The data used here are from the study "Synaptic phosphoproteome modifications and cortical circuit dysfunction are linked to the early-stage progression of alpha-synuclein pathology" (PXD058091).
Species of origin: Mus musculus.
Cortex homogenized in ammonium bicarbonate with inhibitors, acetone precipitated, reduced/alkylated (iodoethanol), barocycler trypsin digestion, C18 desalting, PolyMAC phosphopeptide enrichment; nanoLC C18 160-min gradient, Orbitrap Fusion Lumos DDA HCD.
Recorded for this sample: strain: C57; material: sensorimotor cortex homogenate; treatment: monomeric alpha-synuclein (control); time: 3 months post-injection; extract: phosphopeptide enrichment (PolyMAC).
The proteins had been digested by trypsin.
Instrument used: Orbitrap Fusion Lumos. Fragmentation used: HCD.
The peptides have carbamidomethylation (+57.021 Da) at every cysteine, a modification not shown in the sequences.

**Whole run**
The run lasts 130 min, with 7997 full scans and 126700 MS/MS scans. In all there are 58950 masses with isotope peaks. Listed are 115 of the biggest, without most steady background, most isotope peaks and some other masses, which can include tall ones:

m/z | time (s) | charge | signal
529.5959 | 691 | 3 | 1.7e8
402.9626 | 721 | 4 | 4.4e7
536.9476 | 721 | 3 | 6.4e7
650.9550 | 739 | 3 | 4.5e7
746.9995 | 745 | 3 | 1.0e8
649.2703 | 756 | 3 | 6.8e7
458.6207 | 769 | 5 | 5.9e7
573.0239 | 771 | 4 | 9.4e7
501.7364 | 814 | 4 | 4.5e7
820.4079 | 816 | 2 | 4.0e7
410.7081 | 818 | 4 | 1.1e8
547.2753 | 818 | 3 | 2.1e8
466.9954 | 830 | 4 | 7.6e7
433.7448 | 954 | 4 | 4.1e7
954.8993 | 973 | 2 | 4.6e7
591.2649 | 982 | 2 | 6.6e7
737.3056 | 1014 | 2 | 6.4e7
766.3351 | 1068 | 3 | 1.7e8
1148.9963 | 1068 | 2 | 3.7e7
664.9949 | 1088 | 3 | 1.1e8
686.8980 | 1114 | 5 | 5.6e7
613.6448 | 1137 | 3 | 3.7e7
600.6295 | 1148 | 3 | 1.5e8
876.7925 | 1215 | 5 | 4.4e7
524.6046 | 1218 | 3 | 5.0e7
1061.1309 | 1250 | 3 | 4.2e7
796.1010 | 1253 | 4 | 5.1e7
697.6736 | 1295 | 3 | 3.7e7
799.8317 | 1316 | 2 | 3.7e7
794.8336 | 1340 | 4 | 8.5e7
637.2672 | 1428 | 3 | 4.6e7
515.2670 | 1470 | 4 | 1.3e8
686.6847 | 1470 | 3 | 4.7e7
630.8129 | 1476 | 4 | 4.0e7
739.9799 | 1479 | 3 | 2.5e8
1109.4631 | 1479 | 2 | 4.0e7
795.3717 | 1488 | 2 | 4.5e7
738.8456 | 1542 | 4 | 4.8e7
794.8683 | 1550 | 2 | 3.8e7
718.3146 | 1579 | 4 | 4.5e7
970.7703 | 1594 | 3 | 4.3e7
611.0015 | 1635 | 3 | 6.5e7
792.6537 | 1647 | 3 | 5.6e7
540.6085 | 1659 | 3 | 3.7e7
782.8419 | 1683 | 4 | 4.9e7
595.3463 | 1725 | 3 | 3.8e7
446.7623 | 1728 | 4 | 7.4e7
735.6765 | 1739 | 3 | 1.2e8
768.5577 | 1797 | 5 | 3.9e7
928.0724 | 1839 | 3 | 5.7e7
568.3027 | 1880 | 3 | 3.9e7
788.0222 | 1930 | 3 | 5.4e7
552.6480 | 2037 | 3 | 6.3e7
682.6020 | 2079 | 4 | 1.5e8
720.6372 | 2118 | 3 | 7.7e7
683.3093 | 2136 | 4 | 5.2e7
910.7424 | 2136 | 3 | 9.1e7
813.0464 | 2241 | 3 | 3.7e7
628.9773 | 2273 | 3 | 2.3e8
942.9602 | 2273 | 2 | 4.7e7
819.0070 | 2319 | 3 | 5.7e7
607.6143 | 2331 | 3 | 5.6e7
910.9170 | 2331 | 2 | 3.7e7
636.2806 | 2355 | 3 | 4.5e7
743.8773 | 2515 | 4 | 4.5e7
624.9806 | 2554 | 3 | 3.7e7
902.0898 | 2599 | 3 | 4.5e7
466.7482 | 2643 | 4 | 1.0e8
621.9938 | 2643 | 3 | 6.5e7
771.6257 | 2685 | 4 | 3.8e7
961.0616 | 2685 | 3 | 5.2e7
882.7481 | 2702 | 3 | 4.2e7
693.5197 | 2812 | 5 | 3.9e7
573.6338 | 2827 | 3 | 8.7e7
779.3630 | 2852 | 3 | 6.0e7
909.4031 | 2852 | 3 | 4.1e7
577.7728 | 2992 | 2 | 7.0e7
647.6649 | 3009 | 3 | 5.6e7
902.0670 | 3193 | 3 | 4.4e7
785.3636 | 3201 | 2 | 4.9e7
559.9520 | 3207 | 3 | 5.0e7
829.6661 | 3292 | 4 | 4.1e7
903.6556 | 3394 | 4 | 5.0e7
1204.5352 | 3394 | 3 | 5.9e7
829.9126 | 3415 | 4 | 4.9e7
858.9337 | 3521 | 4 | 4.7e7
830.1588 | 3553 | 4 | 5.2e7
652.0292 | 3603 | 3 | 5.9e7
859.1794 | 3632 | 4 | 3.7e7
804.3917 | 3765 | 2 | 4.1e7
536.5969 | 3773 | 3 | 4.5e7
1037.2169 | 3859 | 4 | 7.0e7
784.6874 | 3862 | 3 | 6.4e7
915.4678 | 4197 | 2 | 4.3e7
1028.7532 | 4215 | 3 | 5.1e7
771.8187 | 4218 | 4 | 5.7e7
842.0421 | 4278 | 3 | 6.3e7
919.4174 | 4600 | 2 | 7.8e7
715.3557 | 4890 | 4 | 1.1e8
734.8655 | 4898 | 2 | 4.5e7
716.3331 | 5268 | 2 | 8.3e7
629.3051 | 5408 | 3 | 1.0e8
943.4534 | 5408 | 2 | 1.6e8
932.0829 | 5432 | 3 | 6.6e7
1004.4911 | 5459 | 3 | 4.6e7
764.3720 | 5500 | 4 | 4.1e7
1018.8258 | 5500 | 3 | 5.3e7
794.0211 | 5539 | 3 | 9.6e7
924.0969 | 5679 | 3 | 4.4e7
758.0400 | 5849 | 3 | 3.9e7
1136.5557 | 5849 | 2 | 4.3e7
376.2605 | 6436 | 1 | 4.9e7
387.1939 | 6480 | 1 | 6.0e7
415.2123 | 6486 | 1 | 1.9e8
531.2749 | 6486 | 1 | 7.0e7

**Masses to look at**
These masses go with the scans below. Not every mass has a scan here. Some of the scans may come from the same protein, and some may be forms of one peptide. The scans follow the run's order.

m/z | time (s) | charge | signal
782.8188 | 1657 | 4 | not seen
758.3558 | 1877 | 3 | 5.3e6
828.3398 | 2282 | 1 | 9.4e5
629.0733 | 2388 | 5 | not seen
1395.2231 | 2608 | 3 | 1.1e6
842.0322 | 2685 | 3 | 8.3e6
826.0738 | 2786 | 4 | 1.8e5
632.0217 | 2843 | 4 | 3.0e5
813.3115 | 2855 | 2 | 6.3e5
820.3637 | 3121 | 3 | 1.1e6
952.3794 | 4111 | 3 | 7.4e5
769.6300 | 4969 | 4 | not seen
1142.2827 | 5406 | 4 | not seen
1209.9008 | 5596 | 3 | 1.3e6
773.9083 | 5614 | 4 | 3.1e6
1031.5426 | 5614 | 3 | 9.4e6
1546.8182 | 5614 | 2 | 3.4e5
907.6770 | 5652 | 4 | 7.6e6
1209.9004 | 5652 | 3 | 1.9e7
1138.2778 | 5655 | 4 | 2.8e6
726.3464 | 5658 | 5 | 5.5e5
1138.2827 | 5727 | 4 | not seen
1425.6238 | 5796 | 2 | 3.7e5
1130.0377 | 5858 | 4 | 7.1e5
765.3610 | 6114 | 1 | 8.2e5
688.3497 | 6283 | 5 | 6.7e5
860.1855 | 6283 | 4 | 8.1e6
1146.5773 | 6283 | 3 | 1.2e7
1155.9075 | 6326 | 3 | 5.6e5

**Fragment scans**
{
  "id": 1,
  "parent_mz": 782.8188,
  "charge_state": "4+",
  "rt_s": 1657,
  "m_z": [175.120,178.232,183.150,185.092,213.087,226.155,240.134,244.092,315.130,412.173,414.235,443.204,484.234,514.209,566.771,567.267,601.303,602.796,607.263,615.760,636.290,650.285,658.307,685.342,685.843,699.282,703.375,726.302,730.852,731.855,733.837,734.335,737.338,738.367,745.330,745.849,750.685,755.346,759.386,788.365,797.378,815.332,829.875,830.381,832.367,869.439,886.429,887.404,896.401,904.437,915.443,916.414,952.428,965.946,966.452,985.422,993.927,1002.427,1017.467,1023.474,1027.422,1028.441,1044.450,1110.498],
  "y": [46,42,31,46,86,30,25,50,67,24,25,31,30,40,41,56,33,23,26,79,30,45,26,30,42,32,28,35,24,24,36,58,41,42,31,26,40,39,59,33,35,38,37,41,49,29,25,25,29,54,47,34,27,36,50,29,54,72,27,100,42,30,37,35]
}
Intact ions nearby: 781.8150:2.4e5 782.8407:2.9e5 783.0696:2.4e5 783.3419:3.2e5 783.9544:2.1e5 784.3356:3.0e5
Fragment ions: y1 +R at 175.120, y6 at 797.378, y8 +PE at 1023.474, y9 +S at 1110.498, y13(2+) at 745.849, y16(2+) +ADD at 896.401, y18(2+) +PD at 1002.427, b4 at 414.235, y13-17(2+) at 737.338, y16-18(2+) at 887.404, y18-17(2+) at 993.927, b8-98 at 815.332, b10-98 at 1027.422, b10-98(2+) at 514.209
ID: KGLN(+0.98)GCDS(+79.97)PDPDADDSVGHSPESEDKYR - fairly high

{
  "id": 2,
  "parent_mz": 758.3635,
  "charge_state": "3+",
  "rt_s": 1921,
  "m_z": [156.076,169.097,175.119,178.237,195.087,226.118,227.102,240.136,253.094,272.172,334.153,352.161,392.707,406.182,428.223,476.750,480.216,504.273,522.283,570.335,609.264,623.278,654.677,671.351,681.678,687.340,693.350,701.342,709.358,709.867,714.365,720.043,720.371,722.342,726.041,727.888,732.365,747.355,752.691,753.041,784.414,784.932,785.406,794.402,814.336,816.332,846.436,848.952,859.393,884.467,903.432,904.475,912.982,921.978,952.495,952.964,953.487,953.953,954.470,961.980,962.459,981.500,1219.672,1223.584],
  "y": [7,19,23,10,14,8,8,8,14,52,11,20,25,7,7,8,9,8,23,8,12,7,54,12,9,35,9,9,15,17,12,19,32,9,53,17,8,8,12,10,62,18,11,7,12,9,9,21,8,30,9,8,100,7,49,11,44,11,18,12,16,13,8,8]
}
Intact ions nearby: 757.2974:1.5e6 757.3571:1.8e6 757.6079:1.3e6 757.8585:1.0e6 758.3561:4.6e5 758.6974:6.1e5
Fragment ions: y1 +R at 175.119, y6 at 687.340, y7 +P at 784.414, y7(2+) at 392.707, y8(2+) +A at 428.223, y9 +P at 952.495, y9(2+) at 476.750, y12 +PGL at 1219.672, b2 +AP at 169.097, y16-18(2+) at 859.393, y20-98(2+) at 953.487, b14-98 at 1223.584, prec-17(3+) at 752.691, int(PAG) at 226.118, int(APA) at 240.136, int(PGGGH) at 406.182
ID: APTPGGGHPDS(+79.97)PGLPAPAGQQQR - very low / APT(+79.97)PGGGHPDSPGLPAPAGQQQR - very low
Too few site-determining ions to place the modification firmly.

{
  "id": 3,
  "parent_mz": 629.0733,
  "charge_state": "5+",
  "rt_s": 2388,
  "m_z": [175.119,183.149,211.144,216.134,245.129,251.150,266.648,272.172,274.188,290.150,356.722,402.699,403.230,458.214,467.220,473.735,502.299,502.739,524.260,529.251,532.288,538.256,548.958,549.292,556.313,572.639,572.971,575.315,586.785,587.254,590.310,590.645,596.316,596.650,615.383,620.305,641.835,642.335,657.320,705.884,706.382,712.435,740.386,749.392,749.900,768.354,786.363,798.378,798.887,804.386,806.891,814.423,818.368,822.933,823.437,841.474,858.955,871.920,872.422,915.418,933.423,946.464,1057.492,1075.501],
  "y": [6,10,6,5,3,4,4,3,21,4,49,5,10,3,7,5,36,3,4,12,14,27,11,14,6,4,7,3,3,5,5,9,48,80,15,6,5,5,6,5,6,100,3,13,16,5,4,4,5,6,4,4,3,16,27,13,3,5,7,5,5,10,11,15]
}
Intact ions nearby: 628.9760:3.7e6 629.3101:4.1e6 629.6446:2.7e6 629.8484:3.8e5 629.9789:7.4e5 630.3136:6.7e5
Fragment ions: y1 +R at 175.119, y2 +P at 272.172, y4 +PY at 532.288, y4(2+) at 266.648, b2 +LH at 251.150
ID: LHHY(+79.97)DERSDGESDSPEKEAEFAPYPR - very low / LHHYDERSDGESDS(+79.97)PEKEAEFAPYPR - very low / LHHYDERSDGES(+79.97)DSPEKEAEFAPYPR - very low
Too few site-determining ions to place the modification firmly.

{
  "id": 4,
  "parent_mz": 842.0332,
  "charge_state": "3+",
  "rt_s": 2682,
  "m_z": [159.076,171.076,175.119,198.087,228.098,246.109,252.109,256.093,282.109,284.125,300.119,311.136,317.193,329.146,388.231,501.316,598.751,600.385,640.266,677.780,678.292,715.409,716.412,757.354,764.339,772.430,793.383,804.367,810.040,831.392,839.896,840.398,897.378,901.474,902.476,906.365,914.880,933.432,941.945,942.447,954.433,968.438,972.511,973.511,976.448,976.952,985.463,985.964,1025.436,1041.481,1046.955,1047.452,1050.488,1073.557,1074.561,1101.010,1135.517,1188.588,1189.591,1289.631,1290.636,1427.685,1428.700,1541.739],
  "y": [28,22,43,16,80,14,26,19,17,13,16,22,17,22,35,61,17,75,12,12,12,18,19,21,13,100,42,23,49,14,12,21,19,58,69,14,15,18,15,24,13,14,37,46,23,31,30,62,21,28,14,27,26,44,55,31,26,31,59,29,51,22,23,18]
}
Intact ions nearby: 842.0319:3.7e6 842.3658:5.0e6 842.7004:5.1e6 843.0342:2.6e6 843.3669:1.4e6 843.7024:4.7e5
Fragment ions: y1 +R at 175.119, y3 +AA at 317.193, y4 +A at 388.231, y5 +L at 501.316, y6 +V at 600.385, y7 +D at 715.409, y8 +G at 772.430, y9 +E at 901.474, y10 +A at 972.511, y11 +T at 1073.557, y12 +D at 1188.588, y13 +T at 1289.631, b2 +SA at 159.076, b3 +S at 246.109, b3-18 at 228.098, b4-18 at 329.146, y11 isotope at 1074.561
ID: SASTES(+79.97)GFHNHTDTAEGDVLAAAR - low / SAST(+79.97)ESGFHNHTDTAEGDVLAAAR - very low / SAS(+79.97)TESGFHNHTDTAEGDVLAAAR - very low
Too few site-determining ions to place the modification firmly.

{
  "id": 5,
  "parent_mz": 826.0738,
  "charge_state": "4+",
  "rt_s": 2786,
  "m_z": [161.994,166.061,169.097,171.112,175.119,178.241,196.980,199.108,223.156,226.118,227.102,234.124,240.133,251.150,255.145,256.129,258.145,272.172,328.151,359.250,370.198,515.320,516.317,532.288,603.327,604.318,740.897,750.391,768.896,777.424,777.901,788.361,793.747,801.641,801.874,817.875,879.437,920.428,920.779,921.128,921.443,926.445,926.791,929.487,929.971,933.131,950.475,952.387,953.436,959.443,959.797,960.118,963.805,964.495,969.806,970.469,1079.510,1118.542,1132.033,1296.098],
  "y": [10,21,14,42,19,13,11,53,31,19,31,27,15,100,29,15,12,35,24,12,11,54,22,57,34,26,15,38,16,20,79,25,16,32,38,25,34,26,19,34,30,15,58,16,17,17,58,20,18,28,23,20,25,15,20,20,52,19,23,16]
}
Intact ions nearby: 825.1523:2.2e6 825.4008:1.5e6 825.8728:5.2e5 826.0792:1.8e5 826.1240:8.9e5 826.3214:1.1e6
Fragment ions: y1 +R at 175.119, y2 +P at 272.172, y4 +PY at 532.288, y5 +A at 603.327, y6 +F at 750.391, y7 +E at 879.437, y8 +A at 950.475, y9 +E at 1079.510, b2 +LH at 251.150, y2-17 at 255.145, b3-18 at 370.198, a2 at 223.156
ID: LHHYDERS(+79.97)DGES(+79.97)DS(+79.97)PEKEAEFAPYPR - low / LHHY(+79.97)DERSDGES(+79.97)DS(+79.97)PEKEAEFAPYPR - very low / LHHY(+79.97)DERS(+79.97)DGESDS(+79.97)PEKEAEFAPYPR - very low / LHHY(+79.97)DERS(+79.97)DGES(+79.97)DSPEKEAEFAPYPR - very low
Too few site-determining ions to place the modification firmly.

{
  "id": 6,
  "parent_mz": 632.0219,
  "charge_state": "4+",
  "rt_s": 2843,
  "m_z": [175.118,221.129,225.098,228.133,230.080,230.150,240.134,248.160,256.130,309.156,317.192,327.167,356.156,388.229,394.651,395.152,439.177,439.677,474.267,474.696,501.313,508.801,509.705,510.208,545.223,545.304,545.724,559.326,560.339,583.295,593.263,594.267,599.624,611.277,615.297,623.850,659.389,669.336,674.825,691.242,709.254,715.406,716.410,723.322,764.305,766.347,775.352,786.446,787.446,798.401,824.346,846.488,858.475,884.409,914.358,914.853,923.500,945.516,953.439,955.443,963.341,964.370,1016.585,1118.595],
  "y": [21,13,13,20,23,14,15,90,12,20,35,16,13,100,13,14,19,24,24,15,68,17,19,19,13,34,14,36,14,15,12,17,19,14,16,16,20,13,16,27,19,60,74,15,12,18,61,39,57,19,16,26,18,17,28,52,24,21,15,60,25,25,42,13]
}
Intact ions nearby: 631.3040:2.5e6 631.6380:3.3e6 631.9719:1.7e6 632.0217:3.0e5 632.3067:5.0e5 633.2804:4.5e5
Fragment ions: y1 +R at 175.118, y3 +AA at 317.192, y4 +A at 388.229, y5 +L at 501.313, y7 +DV at 715.406, b10(2+) at 510.208, b18(2+) at 963.341, b6-18 at 545.223, b18-98(2+) at 914.358, b18-98(2+) isotope at 914.853
ID: SASTESGFHN(+0.98)HTDT(+79.97)AEGDVLAAAR - medium / S(+79.97)ASTESGFHNHTDTAEGDVLAAAR via the M+1 peak - very low

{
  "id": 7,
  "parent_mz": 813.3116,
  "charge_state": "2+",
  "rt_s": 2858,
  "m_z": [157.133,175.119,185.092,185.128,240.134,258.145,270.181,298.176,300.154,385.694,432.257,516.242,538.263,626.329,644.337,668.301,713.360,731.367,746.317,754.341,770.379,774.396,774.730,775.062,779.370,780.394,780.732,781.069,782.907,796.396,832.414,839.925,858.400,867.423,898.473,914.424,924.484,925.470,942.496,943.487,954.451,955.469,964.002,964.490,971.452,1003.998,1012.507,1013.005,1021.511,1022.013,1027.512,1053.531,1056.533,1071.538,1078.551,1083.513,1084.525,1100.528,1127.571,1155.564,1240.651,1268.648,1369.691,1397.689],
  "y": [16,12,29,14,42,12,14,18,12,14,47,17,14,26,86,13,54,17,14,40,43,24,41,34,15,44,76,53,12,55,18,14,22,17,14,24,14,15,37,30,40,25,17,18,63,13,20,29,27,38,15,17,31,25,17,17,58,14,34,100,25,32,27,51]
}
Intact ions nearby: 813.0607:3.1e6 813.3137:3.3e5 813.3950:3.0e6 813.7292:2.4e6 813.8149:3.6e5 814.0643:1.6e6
Fragment ions: y1 +R at 175.119, y4 +EFS at 538.263, y6 +TD at 754.341, y7 +I at 867.423, y8 +S at 954.451, y9 +E at 1083.513
ID: QSS(+79.97)CESITDEFSR - low / QS(+79.97)SCESITDEFSR - low
Too few site-determining ions to place the modification firmly.

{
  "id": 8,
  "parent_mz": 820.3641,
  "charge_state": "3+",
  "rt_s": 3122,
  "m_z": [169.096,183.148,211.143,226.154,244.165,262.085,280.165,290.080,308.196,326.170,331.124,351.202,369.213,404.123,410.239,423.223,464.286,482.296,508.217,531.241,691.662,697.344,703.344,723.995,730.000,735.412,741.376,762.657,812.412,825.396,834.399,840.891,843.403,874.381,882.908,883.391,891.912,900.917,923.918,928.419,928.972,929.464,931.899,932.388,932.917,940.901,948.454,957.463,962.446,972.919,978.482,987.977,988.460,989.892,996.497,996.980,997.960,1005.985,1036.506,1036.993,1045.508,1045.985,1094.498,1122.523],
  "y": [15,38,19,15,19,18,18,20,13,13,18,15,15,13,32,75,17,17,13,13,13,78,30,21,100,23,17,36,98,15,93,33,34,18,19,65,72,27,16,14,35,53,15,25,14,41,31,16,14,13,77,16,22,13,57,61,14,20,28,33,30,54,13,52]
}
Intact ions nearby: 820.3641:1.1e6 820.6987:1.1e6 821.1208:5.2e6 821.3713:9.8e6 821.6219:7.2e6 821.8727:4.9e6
Fragment ions: y8 at 928.419, y10 +PP at 1122.523, b2 +CE at 290.080, b3 +N at 404.123, y17-98(2+) at 928.972, y19-98(2+) at 1036.506, a2 at 262.085
ID: CENTPLIGRES(+79.97)PPPSYTSSMR - fairly high / CENT(+79.97)PLIGRESPPPSYTSSMR - very low
Too few site-determining ions to place the modification firmly.

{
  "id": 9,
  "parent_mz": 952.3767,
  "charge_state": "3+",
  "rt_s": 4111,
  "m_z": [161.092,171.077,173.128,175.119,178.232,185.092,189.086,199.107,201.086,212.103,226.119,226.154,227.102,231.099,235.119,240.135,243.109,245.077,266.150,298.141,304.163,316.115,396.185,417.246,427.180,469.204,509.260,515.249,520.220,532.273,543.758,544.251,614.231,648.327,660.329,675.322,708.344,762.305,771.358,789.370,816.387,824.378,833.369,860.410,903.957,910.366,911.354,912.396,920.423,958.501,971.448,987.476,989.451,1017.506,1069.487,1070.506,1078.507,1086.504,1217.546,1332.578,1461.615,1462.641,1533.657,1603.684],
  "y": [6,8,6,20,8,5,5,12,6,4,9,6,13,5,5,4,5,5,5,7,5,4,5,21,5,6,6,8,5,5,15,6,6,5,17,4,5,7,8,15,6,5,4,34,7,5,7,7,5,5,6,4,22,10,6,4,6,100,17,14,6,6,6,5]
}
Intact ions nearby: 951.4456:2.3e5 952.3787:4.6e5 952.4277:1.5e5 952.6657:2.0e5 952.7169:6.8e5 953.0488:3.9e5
Fragment ions: y1 +R at 175.119, y2 +E at 304.163, y3 +L at 417.246, y4 +D at 532.273, y5 +Q at 660.329, y6 +E at 789.370, y7 +A at 860.410, y8 +E at 989.451, y9 +P at 1086.504, y9(2+) at 543.758, y10 +M at 1217.546, y11 +D at 1332.578, y12 +E at 1461.615, y14 +AA at 1603.684, y4-17 at 515.249, y6-18 at 771.358, y8-18 at 971.448, y9-17 at 1069.487, int(PE-28) at 199.107, int(AE) at 201.086, int(PE) at 227.102, int(ED) at 245.077, int(PEA) at 298.141, int(AED) at 316.115, int(PEAE) at 427.180
ID: QS(+79.97)MSSQS(+79.97)LDKAAEDMPEAEQDLER - very low / QS(+79.97)MSS(+79.97)QSLDKAAEDMPEAEQDLER - very low / QSMS(+79.97)SQS(+79.97)LDKAAEDMPEAEQDLER - very low / QSMS(+79.97)S(+79.97)QSLDKAAEDMPEAEQDLER - very low
Too few site-determining ions to place the modification firmly.

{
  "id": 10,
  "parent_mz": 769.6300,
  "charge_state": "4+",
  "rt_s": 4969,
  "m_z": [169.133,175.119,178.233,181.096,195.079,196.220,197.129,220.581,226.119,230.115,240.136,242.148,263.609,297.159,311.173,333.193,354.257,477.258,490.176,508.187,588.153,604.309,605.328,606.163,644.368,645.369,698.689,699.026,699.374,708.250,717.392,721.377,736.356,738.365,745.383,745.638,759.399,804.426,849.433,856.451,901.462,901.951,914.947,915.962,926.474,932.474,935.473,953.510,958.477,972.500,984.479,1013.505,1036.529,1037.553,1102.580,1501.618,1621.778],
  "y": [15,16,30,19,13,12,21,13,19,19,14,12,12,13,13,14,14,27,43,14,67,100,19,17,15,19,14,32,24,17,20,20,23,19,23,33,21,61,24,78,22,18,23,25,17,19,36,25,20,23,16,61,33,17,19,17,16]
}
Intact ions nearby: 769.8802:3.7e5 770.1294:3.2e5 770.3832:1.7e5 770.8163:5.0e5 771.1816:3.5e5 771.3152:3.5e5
Fragment ions: y1 +R at 175.119, y5 at 644.368, y6 +D at 759.399, y7 +P at 856.451, y8 +P at 953.510, y8(2+) at 477.258, b15(2+) at 914.947
ID: NAENFDRFFTRHPPVLT(+79.97)PPDQEVIR - fairly high

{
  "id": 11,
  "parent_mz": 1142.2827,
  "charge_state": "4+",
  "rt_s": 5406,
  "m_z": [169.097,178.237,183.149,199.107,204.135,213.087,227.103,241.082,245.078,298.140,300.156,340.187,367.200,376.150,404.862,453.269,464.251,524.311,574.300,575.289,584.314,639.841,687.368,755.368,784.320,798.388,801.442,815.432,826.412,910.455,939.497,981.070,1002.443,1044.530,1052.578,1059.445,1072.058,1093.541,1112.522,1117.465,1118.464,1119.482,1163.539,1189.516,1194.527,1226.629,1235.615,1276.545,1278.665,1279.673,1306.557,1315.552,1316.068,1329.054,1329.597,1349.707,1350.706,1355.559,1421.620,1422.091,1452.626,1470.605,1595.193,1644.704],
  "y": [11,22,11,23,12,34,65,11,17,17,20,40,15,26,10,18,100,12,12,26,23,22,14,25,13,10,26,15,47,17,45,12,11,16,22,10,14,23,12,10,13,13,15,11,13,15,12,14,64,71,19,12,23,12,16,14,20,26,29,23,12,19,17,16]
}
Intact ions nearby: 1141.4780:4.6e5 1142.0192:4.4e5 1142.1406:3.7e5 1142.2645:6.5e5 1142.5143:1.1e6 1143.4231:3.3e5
Fragment ions: y2 +GK at 204.135, y3 +Y at 367.200, y4 +P at 464.251, y6 +YQ at 755.368, y7 +A at 826.412, y8 +I at 939.497, y9 +I at 1052.578, y11 +PE at 1278.665, y11(2+) at 639.841, y12 +A at 1349.707, b3 +IAD at 300.156, b25(3+) at 981.070, b28(2+) +YIA at 1644.704, y5-17 at 575.289, y16-18(2+) at 910.455, b23-98(2+) at 1316.068, int(APE) at 298.140, int(PEI) at 340.187, int(PDY) at 376.150, int(PEII) at 453.269, int(PEIIA) at 524.311, int(PEIIAY) at 687.368, y11 isotope at 1279.673, y12 isotope at 1350.706
ID: IADFGM(+15.99)CKENIWDGVTTKTFCGT(+79.97)PDYIAPEIIAYQPYGK - low / IADFGM(+15.99)CKENIWDGVT(+79.97)TKTFCGTPDYIAPEIIAYQPYGK - very low / IADFGM(+15.99)CKENIWDGVTTKT(+79.97)FCGTPDYIAPEIIAYQPYGK - very low / IADFGM(+15.99)CKENIWDGVTT(+79.97)KTFCGTPDYIAPEIIAYQPYGK - very low
Too few site-determining ions to place the modification firmly.

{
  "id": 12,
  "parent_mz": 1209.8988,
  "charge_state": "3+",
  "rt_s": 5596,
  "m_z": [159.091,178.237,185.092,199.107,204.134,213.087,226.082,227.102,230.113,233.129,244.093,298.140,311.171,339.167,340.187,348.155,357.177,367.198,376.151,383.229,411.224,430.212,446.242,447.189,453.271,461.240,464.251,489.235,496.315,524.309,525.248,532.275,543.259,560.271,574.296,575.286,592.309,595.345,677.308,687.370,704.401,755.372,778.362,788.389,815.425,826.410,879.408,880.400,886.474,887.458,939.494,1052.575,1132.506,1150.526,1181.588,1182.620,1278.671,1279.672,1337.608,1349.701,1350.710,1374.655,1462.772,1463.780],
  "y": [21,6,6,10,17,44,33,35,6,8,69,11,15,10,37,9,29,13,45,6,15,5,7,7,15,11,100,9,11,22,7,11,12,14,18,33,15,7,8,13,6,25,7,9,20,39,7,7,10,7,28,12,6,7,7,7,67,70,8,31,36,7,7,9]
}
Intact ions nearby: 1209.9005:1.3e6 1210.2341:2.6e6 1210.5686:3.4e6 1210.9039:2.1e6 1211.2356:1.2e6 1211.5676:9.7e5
Fragment ions: y2 +GK at 204.134, y3 +Y at 367.198, y4 +P at 464.251, y5 +Q at 592.309, y6 +Y at 755.372, y7 +A at 826.410, y8 +I at 939.494, y9 +I at 1052.575, y11 +PE at 1278.671, y12 +A at 1349.701, b2 +EN at 244.093, b3 +I at 357.177, b4 +W at 543.259, y4-18 at 446.242, y5-17 at 575.286, b2-18 at 226.082, b3-18 at 339.167, b4-18 at 525.248, int(PD-28) at 185.092, int(PE-28) at 199.107, int(PD) at 213.087, int(PE) at 227.102, int(APE) at 298.140, int(PEI) at 340.187, int(PDY) at 376.151, int(IAPE) at 411.224, int(PEII) at 453.271, int(PDYI) at 489.235, int(PEIIA) at 524.309, int(PDYIA) at 560.271, int(PEIIAY) at 687.370, immonium W at 159.091, y11 isotope at 1279.672, y12 isotope at 1350.710
ID: ENIWDGVTTKTFCGT(+79.97)PDYIAPEIIAYQPYGK - low / ENIWDGVT(+79.97)TKTFCGTPDYIAPEIIAYQPYGK - very low / ENIWDGVTT(+79.97)KTFCGTPDYIAPEIIAYQPYGK - very low / ENIWDGVTTKT(+79.97)FCGTPDYIAPEIIAYQPYGK - very low
Too few site-determining ions to place the modification firmly.

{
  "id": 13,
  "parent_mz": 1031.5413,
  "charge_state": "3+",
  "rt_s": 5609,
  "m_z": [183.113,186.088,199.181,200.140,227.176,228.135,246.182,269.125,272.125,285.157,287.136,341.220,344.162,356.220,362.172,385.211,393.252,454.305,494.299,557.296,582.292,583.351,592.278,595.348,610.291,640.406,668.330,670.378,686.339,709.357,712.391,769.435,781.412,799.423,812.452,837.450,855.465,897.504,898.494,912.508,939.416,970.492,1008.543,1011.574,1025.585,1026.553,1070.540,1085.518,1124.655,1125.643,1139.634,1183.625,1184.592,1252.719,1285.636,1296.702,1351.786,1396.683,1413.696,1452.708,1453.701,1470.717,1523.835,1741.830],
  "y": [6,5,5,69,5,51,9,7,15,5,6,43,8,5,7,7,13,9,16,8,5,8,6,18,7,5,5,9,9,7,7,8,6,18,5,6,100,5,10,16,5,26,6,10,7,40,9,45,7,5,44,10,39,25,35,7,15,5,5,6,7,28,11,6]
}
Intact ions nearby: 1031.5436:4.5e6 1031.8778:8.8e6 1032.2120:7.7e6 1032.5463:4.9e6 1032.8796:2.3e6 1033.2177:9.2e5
Fragment ions: y2 +VK at 246.182, y3 +F at 393.252, y4 +T at 494.299, y5 +T at 595.348, y7 +PY at 855.465, y8 +D at 970.492, y9 +D at 1085.518, y10 +V at 1184.592, y11 +T at 1285.636, y12 +Q at 1413.696, y13 +G at 1470.717, y16 +GDV at 1741.830, b2 +NI at 228.135, b3 +I at 341.220, b4 +L at 454.305, b5 +E at 583.351, b6 +E at 712.391, b8 +GK at 897.504, b9 +E at 1026.553, b10 +I at 1139.634, b11 +L at 1252.719, b12 +V at 1351.786, b14 +GD at 1523.835, y7-18 at 837.450, y13-18 at 1452.708, y13-17 at 1453.701, b9-18 at 1008.543, a2 at 200.140, int(GQ) at 186.088, int(II-28) at 199.181, int(II) at 227.176, int(GQT-18) at 269.125, int(VGD) at 272.125, int(VGQ) at 285.157, int(GQT) at 287.136, int(PYT-18) at 344.162, int(ILE) at 356.220, int(PYT) at 362.172, int(LVGD) at 385.211, int(PYTTF) at 610.291, int(PYTTFV) at 709.357
ID: NIILEEGKEILVGDVGQTVDDPYTTFVK - high

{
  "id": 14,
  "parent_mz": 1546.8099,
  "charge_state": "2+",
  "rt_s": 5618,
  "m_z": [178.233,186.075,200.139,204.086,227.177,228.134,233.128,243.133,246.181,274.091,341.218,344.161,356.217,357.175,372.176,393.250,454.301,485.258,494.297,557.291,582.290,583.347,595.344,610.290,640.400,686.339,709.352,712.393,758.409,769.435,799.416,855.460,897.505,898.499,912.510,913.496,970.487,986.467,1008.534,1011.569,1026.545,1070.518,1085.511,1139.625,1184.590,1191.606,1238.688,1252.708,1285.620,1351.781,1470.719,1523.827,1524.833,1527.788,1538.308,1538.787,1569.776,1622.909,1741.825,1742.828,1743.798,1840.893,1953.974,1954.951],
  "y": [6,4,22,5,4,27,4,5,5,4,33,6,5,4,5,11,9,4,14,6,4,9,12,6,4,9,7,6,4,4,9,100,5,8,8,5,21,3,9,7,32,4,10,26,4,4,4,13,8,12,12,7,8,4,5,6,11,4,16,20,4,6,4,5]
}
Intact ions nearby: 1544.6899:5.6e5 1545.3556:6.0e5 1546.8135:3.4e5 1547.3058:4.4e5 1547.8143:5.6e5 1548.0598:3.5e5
Same neutral mass as scan 13, in a different charge state and at about the same time. Shared peaks include scan 13's y5, y7, y8, y9, y10, y11, y13 and y16.
Fragment ions: y2 +VK at 246.181, y3 +F at 393.250, y4 +T at 494.297, y5 +T at 595.344, y6 +Y at 758.409, y7 +P at 855.460, y8 +D at 970.487, y9 +D at 1085.511, y10 +V at 1184.590, y11 +T at 1285.620, y13 +GQ at 1470.719, y14 +V at 1569.776, y16 +GD at 1741.825, y17 +V at 1840.893, y18 +L at 1953.974, b2 +NI at 228.134, b3 +I at 341.218, b4 +L at 454.301, b5 +E at 583.347, b6 +E at 712.393, b8 +GK at 897.505, b9 +E at 1026.545, b10 +I at 1139.625, b11 +L at 1252.708, b12 +V at 1351.781, b14 +GD at 1523.827, b15 +V at 1622.909, b9-18 at 1008.534, a2 at 200.139, prec-17(2+) at 1538.308, int(II) at 227.177, int(LE) at 243.133, int(ILE) at 356.217, int(LEE) at 372.176, int(ILEE) at 485.258, int(PYTTF) at 610.290, int(PYTTFV) at 709.352, b14 isotope at 1524.833, y16 isotope at 1742.828
ID: NIILEEGKEILVGDVGQTVDDPYTTFVK - high

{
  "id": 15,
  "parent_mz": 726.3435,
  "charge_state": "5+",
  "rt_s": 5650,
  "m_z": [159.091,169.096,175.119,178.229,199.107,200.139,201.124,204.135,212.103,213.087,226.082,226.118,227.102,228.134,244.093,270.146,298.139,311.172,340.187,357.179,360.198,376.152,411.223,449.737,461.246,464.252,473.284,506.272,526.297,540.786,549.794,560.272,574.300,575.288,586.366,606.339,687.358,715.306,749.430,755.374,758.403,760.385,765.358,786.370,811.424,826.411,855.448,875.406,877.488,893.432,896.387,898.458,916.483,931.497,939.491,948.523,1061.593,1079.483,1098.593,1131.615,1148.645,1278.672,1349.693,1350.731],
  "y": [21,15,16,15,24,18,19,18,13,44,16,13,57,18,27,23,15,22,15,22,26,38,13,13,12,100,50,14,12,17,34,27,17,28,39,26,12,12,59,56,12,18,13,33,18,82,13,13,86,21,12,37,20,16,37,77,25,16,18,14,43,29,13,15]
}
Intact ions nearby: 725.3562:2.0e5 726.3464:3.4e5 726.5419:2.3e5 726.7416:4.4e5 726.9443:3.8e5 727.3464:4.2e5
Fragment ions: y2 +GK at 204.135, y4 +PY at 464.252, y6 +YQ at 755.374, y7 +A at 826.411, y8 +I at 939.491, y11 +PEI at 1278.672, b2 +EN at 244.093, b3 +I at 357.179, b6 +WDG at 715.306, y5-17 at 575.288, b2-18 at 226.082, int(APE) at 298.139, int(PEI) at 340.187, int(IAPE) at 411.223, immonium W at 159.091
ID: ENIWDGVTTKTFCGTPDY(+79.97)IAPEIIAYQPYGK - very low / ENIWDGVTTKTFCGT(+79.97)PDYIAPEIIAYQPYGK - very low / ENIWDGVT(+79.97)TKTFCGTPDYIAPEIIAYQPYGK - very low / ENIWDGVTT(+79.97)KTFCGTPDYIAPEIIAYQPYGK - very low
Too few site-determining ions to place the modification firmly.

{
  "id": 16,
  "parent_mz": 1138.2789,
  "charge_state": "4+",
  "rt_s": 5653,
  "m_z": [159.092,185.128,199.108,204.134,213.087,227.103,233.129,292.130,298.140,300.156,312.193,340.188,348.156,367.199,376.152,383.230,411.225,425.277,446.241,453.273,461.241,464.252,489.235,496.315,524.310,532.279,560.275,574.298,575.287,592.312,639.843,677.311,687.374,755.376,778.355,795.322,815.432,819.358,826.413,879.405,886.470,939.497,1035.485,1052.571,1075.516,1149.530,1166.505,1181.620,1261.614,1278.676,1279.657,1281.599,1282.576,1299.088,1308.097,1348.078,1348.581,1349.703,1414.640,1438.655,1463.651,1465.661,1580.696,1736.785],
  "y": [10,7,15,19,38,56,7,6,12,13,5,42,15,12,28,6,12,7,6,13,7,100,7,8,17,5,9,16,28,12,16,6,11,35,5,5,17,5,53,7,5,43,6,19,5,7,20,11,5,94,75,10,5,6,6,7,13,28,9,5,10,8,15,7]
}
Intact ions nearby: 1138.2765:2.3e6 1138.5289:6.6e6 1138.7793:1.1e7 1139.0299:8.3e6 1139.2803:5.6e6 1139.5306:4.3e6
Fragment ions: y2 +GK at 204.134, y3 +Y at 367.199, y4 +P at 464.252, y5 +Q at 592.312, y6 +Y at 755.376, y7 +A at 826.413, y8 +I at 939.497, y9 +I at 1052.571, y10 +E at 1181.620, y11 +P at 1278.676, y11(2+) at 639.843, y12 +A at 1349.703, b2 +IA at 185.128, b3 +D at 300.156, b7 at 795.322, b10 +KEN at 1166.505, b12 +IW at 1465.661, b13 +D at 1580.696, b14(2+) +G at 819.358, b15 +V at 1736.785, y4-18 at 446.241, y5-17 at 575.287, b19-18(2+) at 1075.516, b20-17(2+) at 1149.530, b23-98(2+) at 1308.097, b23-18(2+) at 1348.078, b23-17(2+) at 1348.581, int(PE-28) at 199.108, int(PD) at 213.087, int(PE) at 227.103, int(YQ) at 292.130, int(APE) at 298.140, int(PEI) at 340.188, int(PDY) at 376.152, int(IAPE) at 411.225, int(PEII) at 453.273, int(PDYI) at 489.235, int(PEIIA) at 524.310, int(PDYIA) at 560.275, int(PEIIAY) at 687.374, immonium W at 159.092
ID: IADFGMCKENIWDGVTTKTFCGT(+79.97)PDYIAPEIIAYQPYGK - very low / IADFGMCKENIWDGVTT(+79.97)KTFCGTPDYIAPEIIAYQPYGK - very low / IADFGMCKENIWDGVTTKT(+79.97)FCGTPDYIAPEIIAYQPYGK - very low / IADFGMCKENIWDGVT(+79.97)TKTFCGTPDYIAPEIIAYQPYGK - very low
Too few site-determining ions to place the modification firmly.

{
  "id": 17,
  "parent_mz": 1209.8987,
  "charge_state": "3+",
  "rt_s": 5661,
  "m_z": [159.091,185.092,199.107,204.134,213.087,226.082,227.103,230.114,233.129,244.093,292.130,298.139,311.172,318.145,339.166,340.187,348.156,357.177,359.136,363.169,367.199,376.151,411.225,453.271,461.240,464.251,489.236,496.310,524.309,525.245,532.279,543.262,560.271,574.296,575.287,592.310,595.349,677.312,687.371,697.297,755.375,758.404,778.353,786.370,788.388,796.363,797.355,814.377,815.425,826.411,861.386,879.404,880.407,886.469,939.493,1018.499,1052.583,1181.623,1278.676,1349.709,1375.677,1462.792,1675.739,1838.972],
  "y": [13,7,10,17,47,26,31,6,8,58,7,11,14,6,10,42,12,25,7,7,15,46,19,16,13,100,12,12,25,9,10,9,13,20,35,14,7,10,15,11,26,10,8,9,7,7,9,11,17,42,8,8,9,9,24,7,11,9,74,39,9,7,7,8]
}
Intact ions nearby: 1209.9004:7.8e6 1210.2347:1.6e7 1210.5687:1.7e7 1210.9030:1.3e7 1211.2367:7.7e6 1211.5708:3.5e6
Fragment ions: y2 +GK at 204.134, y3 +Y at 367.199, y4 +P at 464.251, y5 +Q at 592.310, y6 +Y at 755.375, y7 +A at 826.411, y8 +I at 939.493, y9 +I at 1052.583, y10 +E at 1181.623, y11 +P at 1278.676, y12 +A at 1349.709, y13 +I at 1462.792, b2 +EN at 244.093, b3 +I at 357.177, b4 +W at 543.262, b7 +DGV at 814.377, y5-17 at 575.287, b2-18 at 226.082, b3-18 at 339.166, b4-18 at 525.245, b6-18 at 697.297, b7-18 at 796.363, b7-17 at 797.355, int(PD-28) at 185.092, int(PE-28) at 199.107, int(PD) at 213.087, int(PE) at 227.103, int(YQ) at 292.130, int(APE) at 298.139, int(PYG) at 318.145, int(PEI) at 340.187, int(WDG) at 359.136, int(AYQ) at 363.169, int(PDY) at 376.151, int(IAPE) at 411.225, int(PEII) at 453.271, int(PDYI) at 489.236, int(PEIIA) at 524.309, int(PDYIA) at 560.271, int(PEIIAY) at 687.371, immonium W at 159.091
ID: ENIWDGVTTKTFCGT(+79.97)PDYIAPEIIAYQPYGK - medium / ENIWDGVTTKTFCGTPDY(+79.97)IAPEIIAYQPYGK - very low
Too few site-determining ions to place the modification firmly.

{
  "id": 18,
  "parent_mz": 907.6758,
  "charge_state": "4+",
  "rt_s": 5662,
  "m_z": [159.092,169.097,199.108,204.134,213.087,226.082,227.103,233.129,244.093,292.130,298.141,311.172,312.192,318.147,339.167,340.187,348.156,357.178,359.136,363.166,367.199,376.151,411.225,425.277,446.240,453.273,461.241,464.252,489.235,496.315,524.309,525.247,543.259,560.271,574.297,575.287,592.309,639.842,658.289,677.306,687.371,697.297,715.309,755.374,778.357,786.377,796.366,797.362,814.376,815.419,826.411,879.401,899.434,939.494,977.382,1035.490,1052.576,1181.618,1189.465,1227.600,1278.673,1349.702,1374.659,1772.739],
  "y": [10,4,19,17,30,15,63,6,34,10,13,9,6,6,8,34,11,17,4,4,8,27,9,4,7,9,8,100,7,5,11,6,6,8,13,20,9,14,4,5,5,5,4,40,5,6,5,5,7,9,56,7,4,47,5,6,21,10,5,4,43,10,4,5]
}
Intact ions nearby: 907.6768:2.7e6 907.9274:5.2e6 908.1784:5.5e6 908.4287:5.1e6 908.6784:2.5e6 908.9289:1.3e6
Fragment ions: y2 +GK at 204.134, y3 +Y at 367.199, y4 +P at 464.252, y5 +Q at 592.309, y6 +Y at 755.374, y7 +A at 826.411, y8 +I at 939.494, y9 +I at 1052.576, y10 +E at 1181.618, y11 +P at 1278.673, y11(2+) at 639.842, y12 +A at 1349.702, b2 +EN at 244.093, b3 +I at 357.178, b4 +W at 543.259, b5 +D at 658.289, b6 +G at 715.309, b7 +V at 814.376, y4-18 at 446.240, y5-17 at 575.287, b2-18 at 226.082, b3-18 at 339.167, b4-18 at 525.247, b6-18 at 697.297, b7-18 at 796.366, b11-18 at 1227.600, b12-18 at 1374.659, b15-18 at 1772.739, a7 at 786.377, int(AP) at 169.097, int(PE-28) at 199.108, int(PD) at 213.087, int(PE) at 227.103, int(YQ) at 292.130, int(APE) at 298.141, int(PYG) at 318.147, int(PEI) at 340.187, int(WDG) at 359.136, int(AYQ) at 363.166, int(PDY) at 376.151, int(IAPE) at 411.225, int(PEII) at 453.273, int(PDYI) at 489.235, int(PEIIA) at 524.309, int(PDYIA) at 560.271, int(PEIIAY) at 687.371, immonium W at 159.092
ID: ENIWDGVTTKTFCGT(+79.97)PDYIAPEIIAYQPYGK - medium / ENIWDGVT(+79.97)TKTFCGTPDYIAPEIIAYQPYGK - very low / ENIWDGVTT(+79.97)KTFCGTPDYIAPEIIAYQPYGK - very low / ENIWDGVTTKT(+79.97)FCGTPDYIAPEIIAYQPYGK - very low
Too few site-determining ions to place the modification firmly.

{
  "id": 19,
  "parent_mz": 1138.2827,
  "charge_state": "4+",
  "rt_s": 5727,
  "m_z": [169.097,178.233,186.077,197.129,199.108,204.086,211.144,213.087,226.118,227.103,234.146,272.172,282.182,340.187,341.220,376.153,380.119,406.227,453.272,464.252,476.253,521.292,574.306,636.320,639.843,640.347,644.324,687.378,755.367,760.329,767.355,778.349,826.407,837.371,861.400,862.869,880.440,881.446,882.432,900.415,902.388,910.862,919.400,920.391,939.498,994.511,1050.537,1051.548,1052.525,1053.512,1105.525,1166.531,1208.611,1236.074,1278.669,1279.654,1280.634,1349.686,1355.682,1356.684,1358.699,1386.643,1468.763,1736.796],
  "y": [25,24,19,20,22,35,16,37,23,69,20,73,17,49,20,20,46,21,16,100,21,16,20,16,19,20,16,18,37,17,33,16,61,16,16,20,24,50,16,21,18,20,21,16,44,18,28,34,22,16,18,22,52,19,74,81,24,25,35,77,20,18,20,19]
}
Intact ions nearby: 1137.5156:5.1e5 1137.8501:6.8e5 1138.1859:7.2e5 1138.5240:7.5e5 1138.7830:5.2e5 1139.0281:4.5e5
Fragment ions: y4 at 464.252, y6 +YQ at 755.367, y7 +A at 826.407, y8 +I at 939.498, y11 +PEI at 1278.669, y11(2+) at 639.843, y12 +A at 1349.686, b15 at 1736.796, b16(2+) +T at 919.400, int(IAP) at 282.182, int(PEI) at 340.187, int(PEII) at 453.272, y11(2+) isotope at 640.347
ID: IADFGMCKENIWDGVTTKTFCGTPDY(+79.97)IAPEIIAYQPYGK - very low / IADFGMCKENIWDGVTTKTFCGT(+79.97)PDYIAPEIIAYQPYGK - very low
Too few site-determining ions to place the modification firmly.

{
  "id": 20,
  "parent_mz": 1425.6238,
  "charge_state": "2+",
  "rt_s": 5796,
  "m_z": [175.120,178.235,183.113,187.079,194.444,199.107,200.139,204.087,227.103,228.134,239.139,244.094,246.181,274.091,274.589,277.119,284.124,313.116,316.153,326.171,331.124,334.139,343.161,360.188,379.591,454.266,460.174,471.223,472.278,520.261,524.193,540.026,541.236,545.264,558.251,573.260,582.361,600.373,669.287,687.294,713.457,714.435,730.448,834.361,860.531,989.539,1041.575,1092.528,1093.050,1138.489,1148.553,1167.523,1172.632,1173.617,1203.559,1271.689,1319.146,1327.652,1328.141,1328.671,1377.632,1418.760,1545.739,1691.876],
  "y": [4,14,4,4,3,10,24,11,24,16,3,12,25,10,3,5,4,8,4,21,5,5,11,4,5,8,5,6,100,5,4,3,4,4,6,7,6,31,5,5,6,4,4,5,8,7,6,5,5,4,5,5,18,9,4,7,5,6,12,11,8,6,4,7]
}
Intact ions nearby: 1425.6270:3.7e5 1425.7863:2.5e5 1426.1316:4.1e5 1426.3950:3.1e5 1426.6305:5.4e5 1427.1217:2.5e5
Fragment ions: y2 +VK at 246.181, y4 +PE at 472.278, y5 +K at 600.373, y6 +L at 713.457, y7 +F at 860.531, b2 +NI at 228.134, b3 +D at 343.161, b4 +Q at 471.223, b5 +S at 558.251, b6 +E at 687.294, b7 +F at 834.361, y4-18 at 454.266, y5-18 at 582.361, y10-98 at 1172.632, y11-98 at 1271.689, y12-98 at 1418.760, y18-17(2+) at 1138.489, b6-18 at 669.287, a2 at 200.139, int(PE-28) at 199.107, int(PE) at 227.103, int(DQ) at 244.094, int(EF) at 277.119, int(DQS-18) at 313.116, int(PEV) at 326.171, int(DQS) at 331.124, int(FEG) at 334.139
ID: NIDQSEFEGFS(+79.97)FVNS(+79.97)EFLKPEVK - high

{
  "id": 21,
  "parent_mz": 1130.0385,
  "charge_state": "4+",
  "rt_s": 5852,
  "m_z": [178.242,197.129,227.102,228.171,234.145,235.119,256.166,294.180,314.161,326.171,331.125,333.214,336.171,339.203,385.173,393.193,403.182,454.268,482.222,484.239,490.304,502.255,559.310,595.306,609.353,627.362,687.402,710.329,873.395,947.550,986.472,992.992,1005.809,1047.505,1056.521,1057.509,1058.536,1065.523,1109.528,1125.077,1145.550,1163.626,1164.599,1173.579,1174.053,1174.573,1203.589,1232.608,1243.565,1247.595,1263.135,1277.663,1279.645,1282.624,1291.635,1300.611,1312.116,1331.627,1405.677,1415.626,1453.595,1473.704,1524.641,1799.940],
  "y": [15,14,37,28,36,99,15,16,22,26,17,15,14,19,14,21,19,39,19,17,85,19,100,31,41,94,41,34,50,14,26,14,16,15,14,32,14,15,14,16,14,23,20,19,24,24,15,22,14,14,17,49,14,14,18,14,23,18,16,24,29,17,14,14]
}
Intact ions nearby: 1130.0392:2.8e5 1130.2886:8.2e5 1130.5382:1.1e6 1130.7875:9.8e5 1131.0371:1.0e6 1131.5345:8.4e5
Fragment ions: y2 +KS at 234.145, y3 +V at 333.214, y5 +PE at 559.310, y6 +K at 687.402, y8 +FL at 947.550, y10 +SE at 1163.626, y11 +N at 1277.663, b2 +HP at 235.119, b19(2+) at 1109.528, b20(2+) +E at 1174.053, b21(2+) +F at 1247.595, b22(2+) +E at 1312.116, b3-18 at 314.161, b6-98 at 627.362, b17-18(2+) at 992.992, b18-17(2+) at 1057.509, b20-98(2+) at 1125.077, b22-98(2+) at 1263.135, b23-98(2+) at 1291.635, b23-18(2+) at 1331.627, int(PV) at 197.129, int(PE) at 227.102, int(VK) at 228.171, int(PPV) at 294.180, int(PEV) at 326.171, int(DQS) at 331.125, int(KPEV) at 454.268
ID: HPPVLT(+79.97)PPDQEVIRN(+0.98)IDQSEFEGFS(+79.97)FVNSEFLKPEVKS - low / HPPVLT(+79.97)PPDQ(+0.98)EVIRNIDQSEFEGFS(+79.97)FVNSEFLKPEVKS - very low / HPPVLT(+79.97)PPDQEVIRNIDQ(+0.98)SEFEGFS(+79.97)FVNSEFLKPEVKS - very low / HPPVLT(+79.97)PPDQEVIRNIDQSEFEGFS(+79.97)FVNSEFLKPEVKS via the M+1 peak - very low
A deamidated peptide is hard to tell from a heavier isotope of the unmodified one.

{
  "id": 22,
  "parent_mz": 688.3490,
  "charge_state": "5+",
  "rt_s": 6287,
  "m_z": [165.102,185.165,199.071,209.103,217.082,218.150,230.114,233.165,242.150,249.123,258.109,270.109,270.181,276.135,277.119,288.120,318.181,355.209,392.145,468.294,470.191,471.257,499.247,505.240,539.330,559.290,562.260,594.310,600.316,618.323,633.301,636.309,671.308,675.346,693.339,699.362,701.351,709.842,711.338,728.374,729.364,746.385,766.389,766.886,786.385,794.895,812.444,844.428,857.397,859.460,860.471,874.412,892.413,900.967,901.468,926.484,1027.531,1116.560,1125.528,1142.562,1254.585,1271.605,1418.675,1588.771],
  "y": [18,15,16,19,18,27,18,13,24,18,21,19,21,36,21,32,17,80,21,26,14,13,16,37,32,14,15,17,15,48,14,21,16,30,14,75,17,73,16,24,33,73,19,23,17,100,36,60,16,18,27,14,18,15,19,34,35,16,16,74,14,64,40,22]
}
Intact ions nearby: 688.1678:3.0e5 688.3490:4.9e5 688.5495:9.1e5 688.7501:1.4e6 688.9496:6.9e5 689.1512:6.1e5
Fragment ions: y2 +AK at 218.150, y3 +H at 355.209, y4 +I at 468.294, y5 +A at 539.330, y6 +C at 699.362, y7 +L at 812.444, y8 +N at 926.484, y9 +T at 1027.531, y10 +D at 1142.562, y11 +E at 1271.605, y11(2+) at 636.309, y12 +F at 1418.675, y12(2+) at 709.842, y13(2+) +L at 766.389, y14 +G at 1588.771, y14(2+) at 794.895, y15(2+) +V at 844.428, y16(2+) +L at 900.967, b2 +FQ at 276.135, b5 +SAA at 505.240, b6 +I at 618.323, b7 +G at 675.346, b8 +A at 746.385, b9 +L at 859.460, b11 +QE at 1116.560, y10-17 at 1125.528, y11-17 at 1254.585, y14-17(2+) at 786.385, b6-18 at 600.316, b8-18 at 728.374, b8-17 at 729.364, int(SE-18) at 199.071, int(HA) at 209.103, int(SE) at 217.082, int(SAA) at 230.114, int(LQ) at 242.150, int(FE-28) at 249.123, int(QE) at 258.109, int(EAS-18) at 270.109, int(LVG) at 270.181, int(FE) at 277.119, int(EAS) at 288.120, int(GLF) at 318.181, int(FED) at 392.145, y13(2+) isotope at 766.886, y16(2+) isotope at 901.468
ID: FQSAAIGALQEASEAYLVGLFEDTNLCAIHAK - high

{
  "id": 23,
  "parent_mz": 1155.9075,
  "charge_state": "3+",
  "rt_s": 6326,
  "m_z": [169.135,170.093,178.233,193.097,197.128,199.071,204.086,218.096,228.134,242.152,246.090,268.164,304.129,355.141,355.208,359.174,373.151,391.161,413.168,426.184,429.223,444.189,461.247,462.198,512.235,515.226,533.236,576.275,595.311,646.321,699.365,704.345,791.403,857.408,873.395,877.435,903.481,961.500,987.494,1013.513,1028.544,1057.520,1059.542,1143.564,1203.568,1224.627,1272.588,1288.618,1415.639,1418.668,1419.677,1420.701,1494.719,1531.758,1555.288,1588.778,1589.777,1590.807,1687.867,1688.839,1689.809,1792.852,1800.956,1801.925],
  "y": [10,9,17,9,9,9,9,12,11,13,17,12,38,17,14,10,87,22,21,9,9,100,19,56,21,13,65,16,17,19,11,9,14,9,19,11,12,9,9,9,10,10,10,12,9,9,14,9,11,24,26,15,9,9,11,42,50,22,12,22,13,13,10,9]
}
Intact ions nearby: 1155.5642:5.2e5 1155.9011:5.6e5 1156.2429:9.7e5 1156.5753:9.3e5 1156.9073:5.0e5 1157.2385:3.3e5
Fragment ions: y3 +HAK at 355.208, y6 +CAI at 699.365, y12 at 1418.668, y13 +L at 1531.758, y14 +G at 1588.778, y15 +V at 1687.867, y16 +L at 1800.956, b2 +(+27.99)-FQ at 304.129, b3 +S at 391.161, b4 +A at 462.198, b5 +A at 533.236, b6 +I at 646.321, b3-18 at 373.151, b4-18 at 444.189, b5-18 at 515.226, int(NL) at 228.134, int(LQ) at 242.152, y12 isotope at 1419.677, y14 isotope at 1589.777
ID: (+27.99)-FQSAAIGALQEASEAYLVGLFEDTNLCAIHAK - low

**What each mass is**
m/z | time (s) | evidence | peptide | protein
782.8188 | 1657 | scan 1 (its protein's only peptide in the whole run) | KGLN(+0.98)GCDS(+79.97)PDPDADDSVGHSPESEDKYR | Mef2c (rests on one peptide)
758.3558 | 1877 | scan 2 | APTPGGGHPDS(+79.97)PGLPAPAGQQQR (only a guess) | Apba1, if the peptide is right
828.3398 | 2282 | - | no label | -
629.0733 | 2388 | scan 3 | LHHY(+79.97)DERSDGESDSPEKEAEFAPYPR (only a guess) | Apba1, if the peptide is right
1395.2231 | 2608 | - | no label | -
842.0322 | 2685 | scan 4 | SASTES(+79.97)GFHNHTDTAEGDVLAAAR (site uncertain) | Apba1
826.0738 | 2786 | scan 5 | LHHYDERS(+79.97)DGES(+79.97)DS(+79.97)PEKEAEFAPYPR (site uncertain) | Apba1
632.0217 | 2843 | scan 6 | SASTESGFHN(+0.98)HTDT(+79.97)AEGDVLAAAR (uncertain) | Apba1, if the peptide is right
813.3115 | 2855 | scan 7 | QSS(+79.97)CESITDEFSR (site uncertain) | Sphkap
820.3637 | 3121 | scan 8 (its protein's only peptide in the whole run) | CENTPLIGRES(+79.97)PPPSYTSSMR (site uncertain) | Ttyh3 (rests on one peptide)
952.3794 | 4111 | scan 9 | QS(+79.97)MSSQS(+79.97)LDKAAEDMPEAEQDLER (only a guess) | Apba1, if the peptide is right
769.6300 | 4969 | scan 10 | NAENFDRFFTRHPPVLT(+79.97)PPDQEVIR | Prkcb
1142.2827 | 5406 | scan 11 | IADFGM(+15.99)CKENIWDGVTTKTFCGT(+79.97)PDYIAPEIIAYQPYGK (only a guess) | Prkcb (or a close relative), if the peptide is right
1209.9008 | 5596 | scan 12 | ENIWDGVTTKTFCGT(+79.97)PDYIAPEIIAYQPYGK (site uncertain) | Prkcb (or a close relative)
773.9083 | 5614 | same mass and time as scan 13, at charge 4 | NIILEEGKEILVGDVGQTVDDPYTTFVK | Cfl1
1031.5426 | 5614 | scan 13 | NIILEEGKEILVGDVGQTVDDPYTTFVK | Cfl1
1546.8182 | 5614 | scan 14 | NIILEEGKEILVGDVGQTVDDPYTTFVK | Cfl1
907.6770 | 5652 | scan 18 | ENIWDGVTTKTFCGT(+79.97)PDYIAPEIIAYQPYGK (site uncertain) | Prkcb (or a close relative)
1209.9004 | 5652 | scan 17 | ENIWDGVTTKTFCGT(+79.97)PDYIAPEIIAYQPYGK (site uncertain) | Prkcb (or a close relative)
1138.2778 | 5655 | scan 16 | IADFGMCKENIWDGVTTKTFCGT(+79.97)PDYIAPEIIAYQPYGK (site uncertain) | Prkcb (or a close relative)
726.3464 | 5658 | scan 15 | ENIWDGVTTKTFCGTPDY(+79.97)IAPEIIAYQPYGK (only a guess) | Prkcb (or a close relative), if the peptide is right
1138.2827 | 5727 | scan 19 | IADFGMCKENIWDGVTTKTFCGTPDY(+79.97)IAPEIIAYQPYGK (only a guess) | Prkcb (or a close relative), if the peptide is right
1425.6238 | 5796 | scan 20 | NIDQSEFEGFS(+79.97)FVNS(+79.97)EFLKPEVK | Prkcb
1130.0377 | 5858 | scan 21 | HPPVLT(+79.97)PPDQEVIRN(+0.98)IDQSEFEGFS(+79.97)FVNSEFLKPEVKS (uncertain) | Prkcb
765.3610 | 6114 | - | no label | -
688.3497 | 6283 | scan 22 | FQSAAIGALQEASEAYLVGLFEDTNLCAIHAK | H3-3a (or a close relative)
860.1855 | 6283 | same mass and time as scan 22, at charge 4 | FQSAAIGALQEASEAYLVGLFEDTNLCAIHAK | H3-3a (or a close relative)
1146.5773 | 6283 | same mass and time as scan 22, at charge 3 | FQSAAIGALQEASEAYLVGLFEDTNLCAIHAK | H3-3a (or a close relative)
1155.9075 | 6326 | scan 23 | (+27.99)-FQSAAIGALQEASEAYLVGLFEDTNLCAIHAK (only a guess) | H3-3a (or a close relative), if the peptide is right

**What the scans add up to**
- Scans 4 and 5: 2 peptides of Amyloid-beta A4 precursor protein-binding family A member 1 (Apba1, B2RUJ5). These scans cover residues 82-105 and 239-264 of its 842 residues. Scans 2, 3, 6 and 9 may belong here too.
- Scans 10, 12, 16, 17, 18, 20 and 21: 5 peptides of Isoform Beta-II of Protein kinase C beta type (Prkcb, P68404-2). These scans cover residues 482-520 and 625-673 of its 673 residues. 2 of the peptides could also come from a close relative. Scans 11, 15 and 19 may belong here too.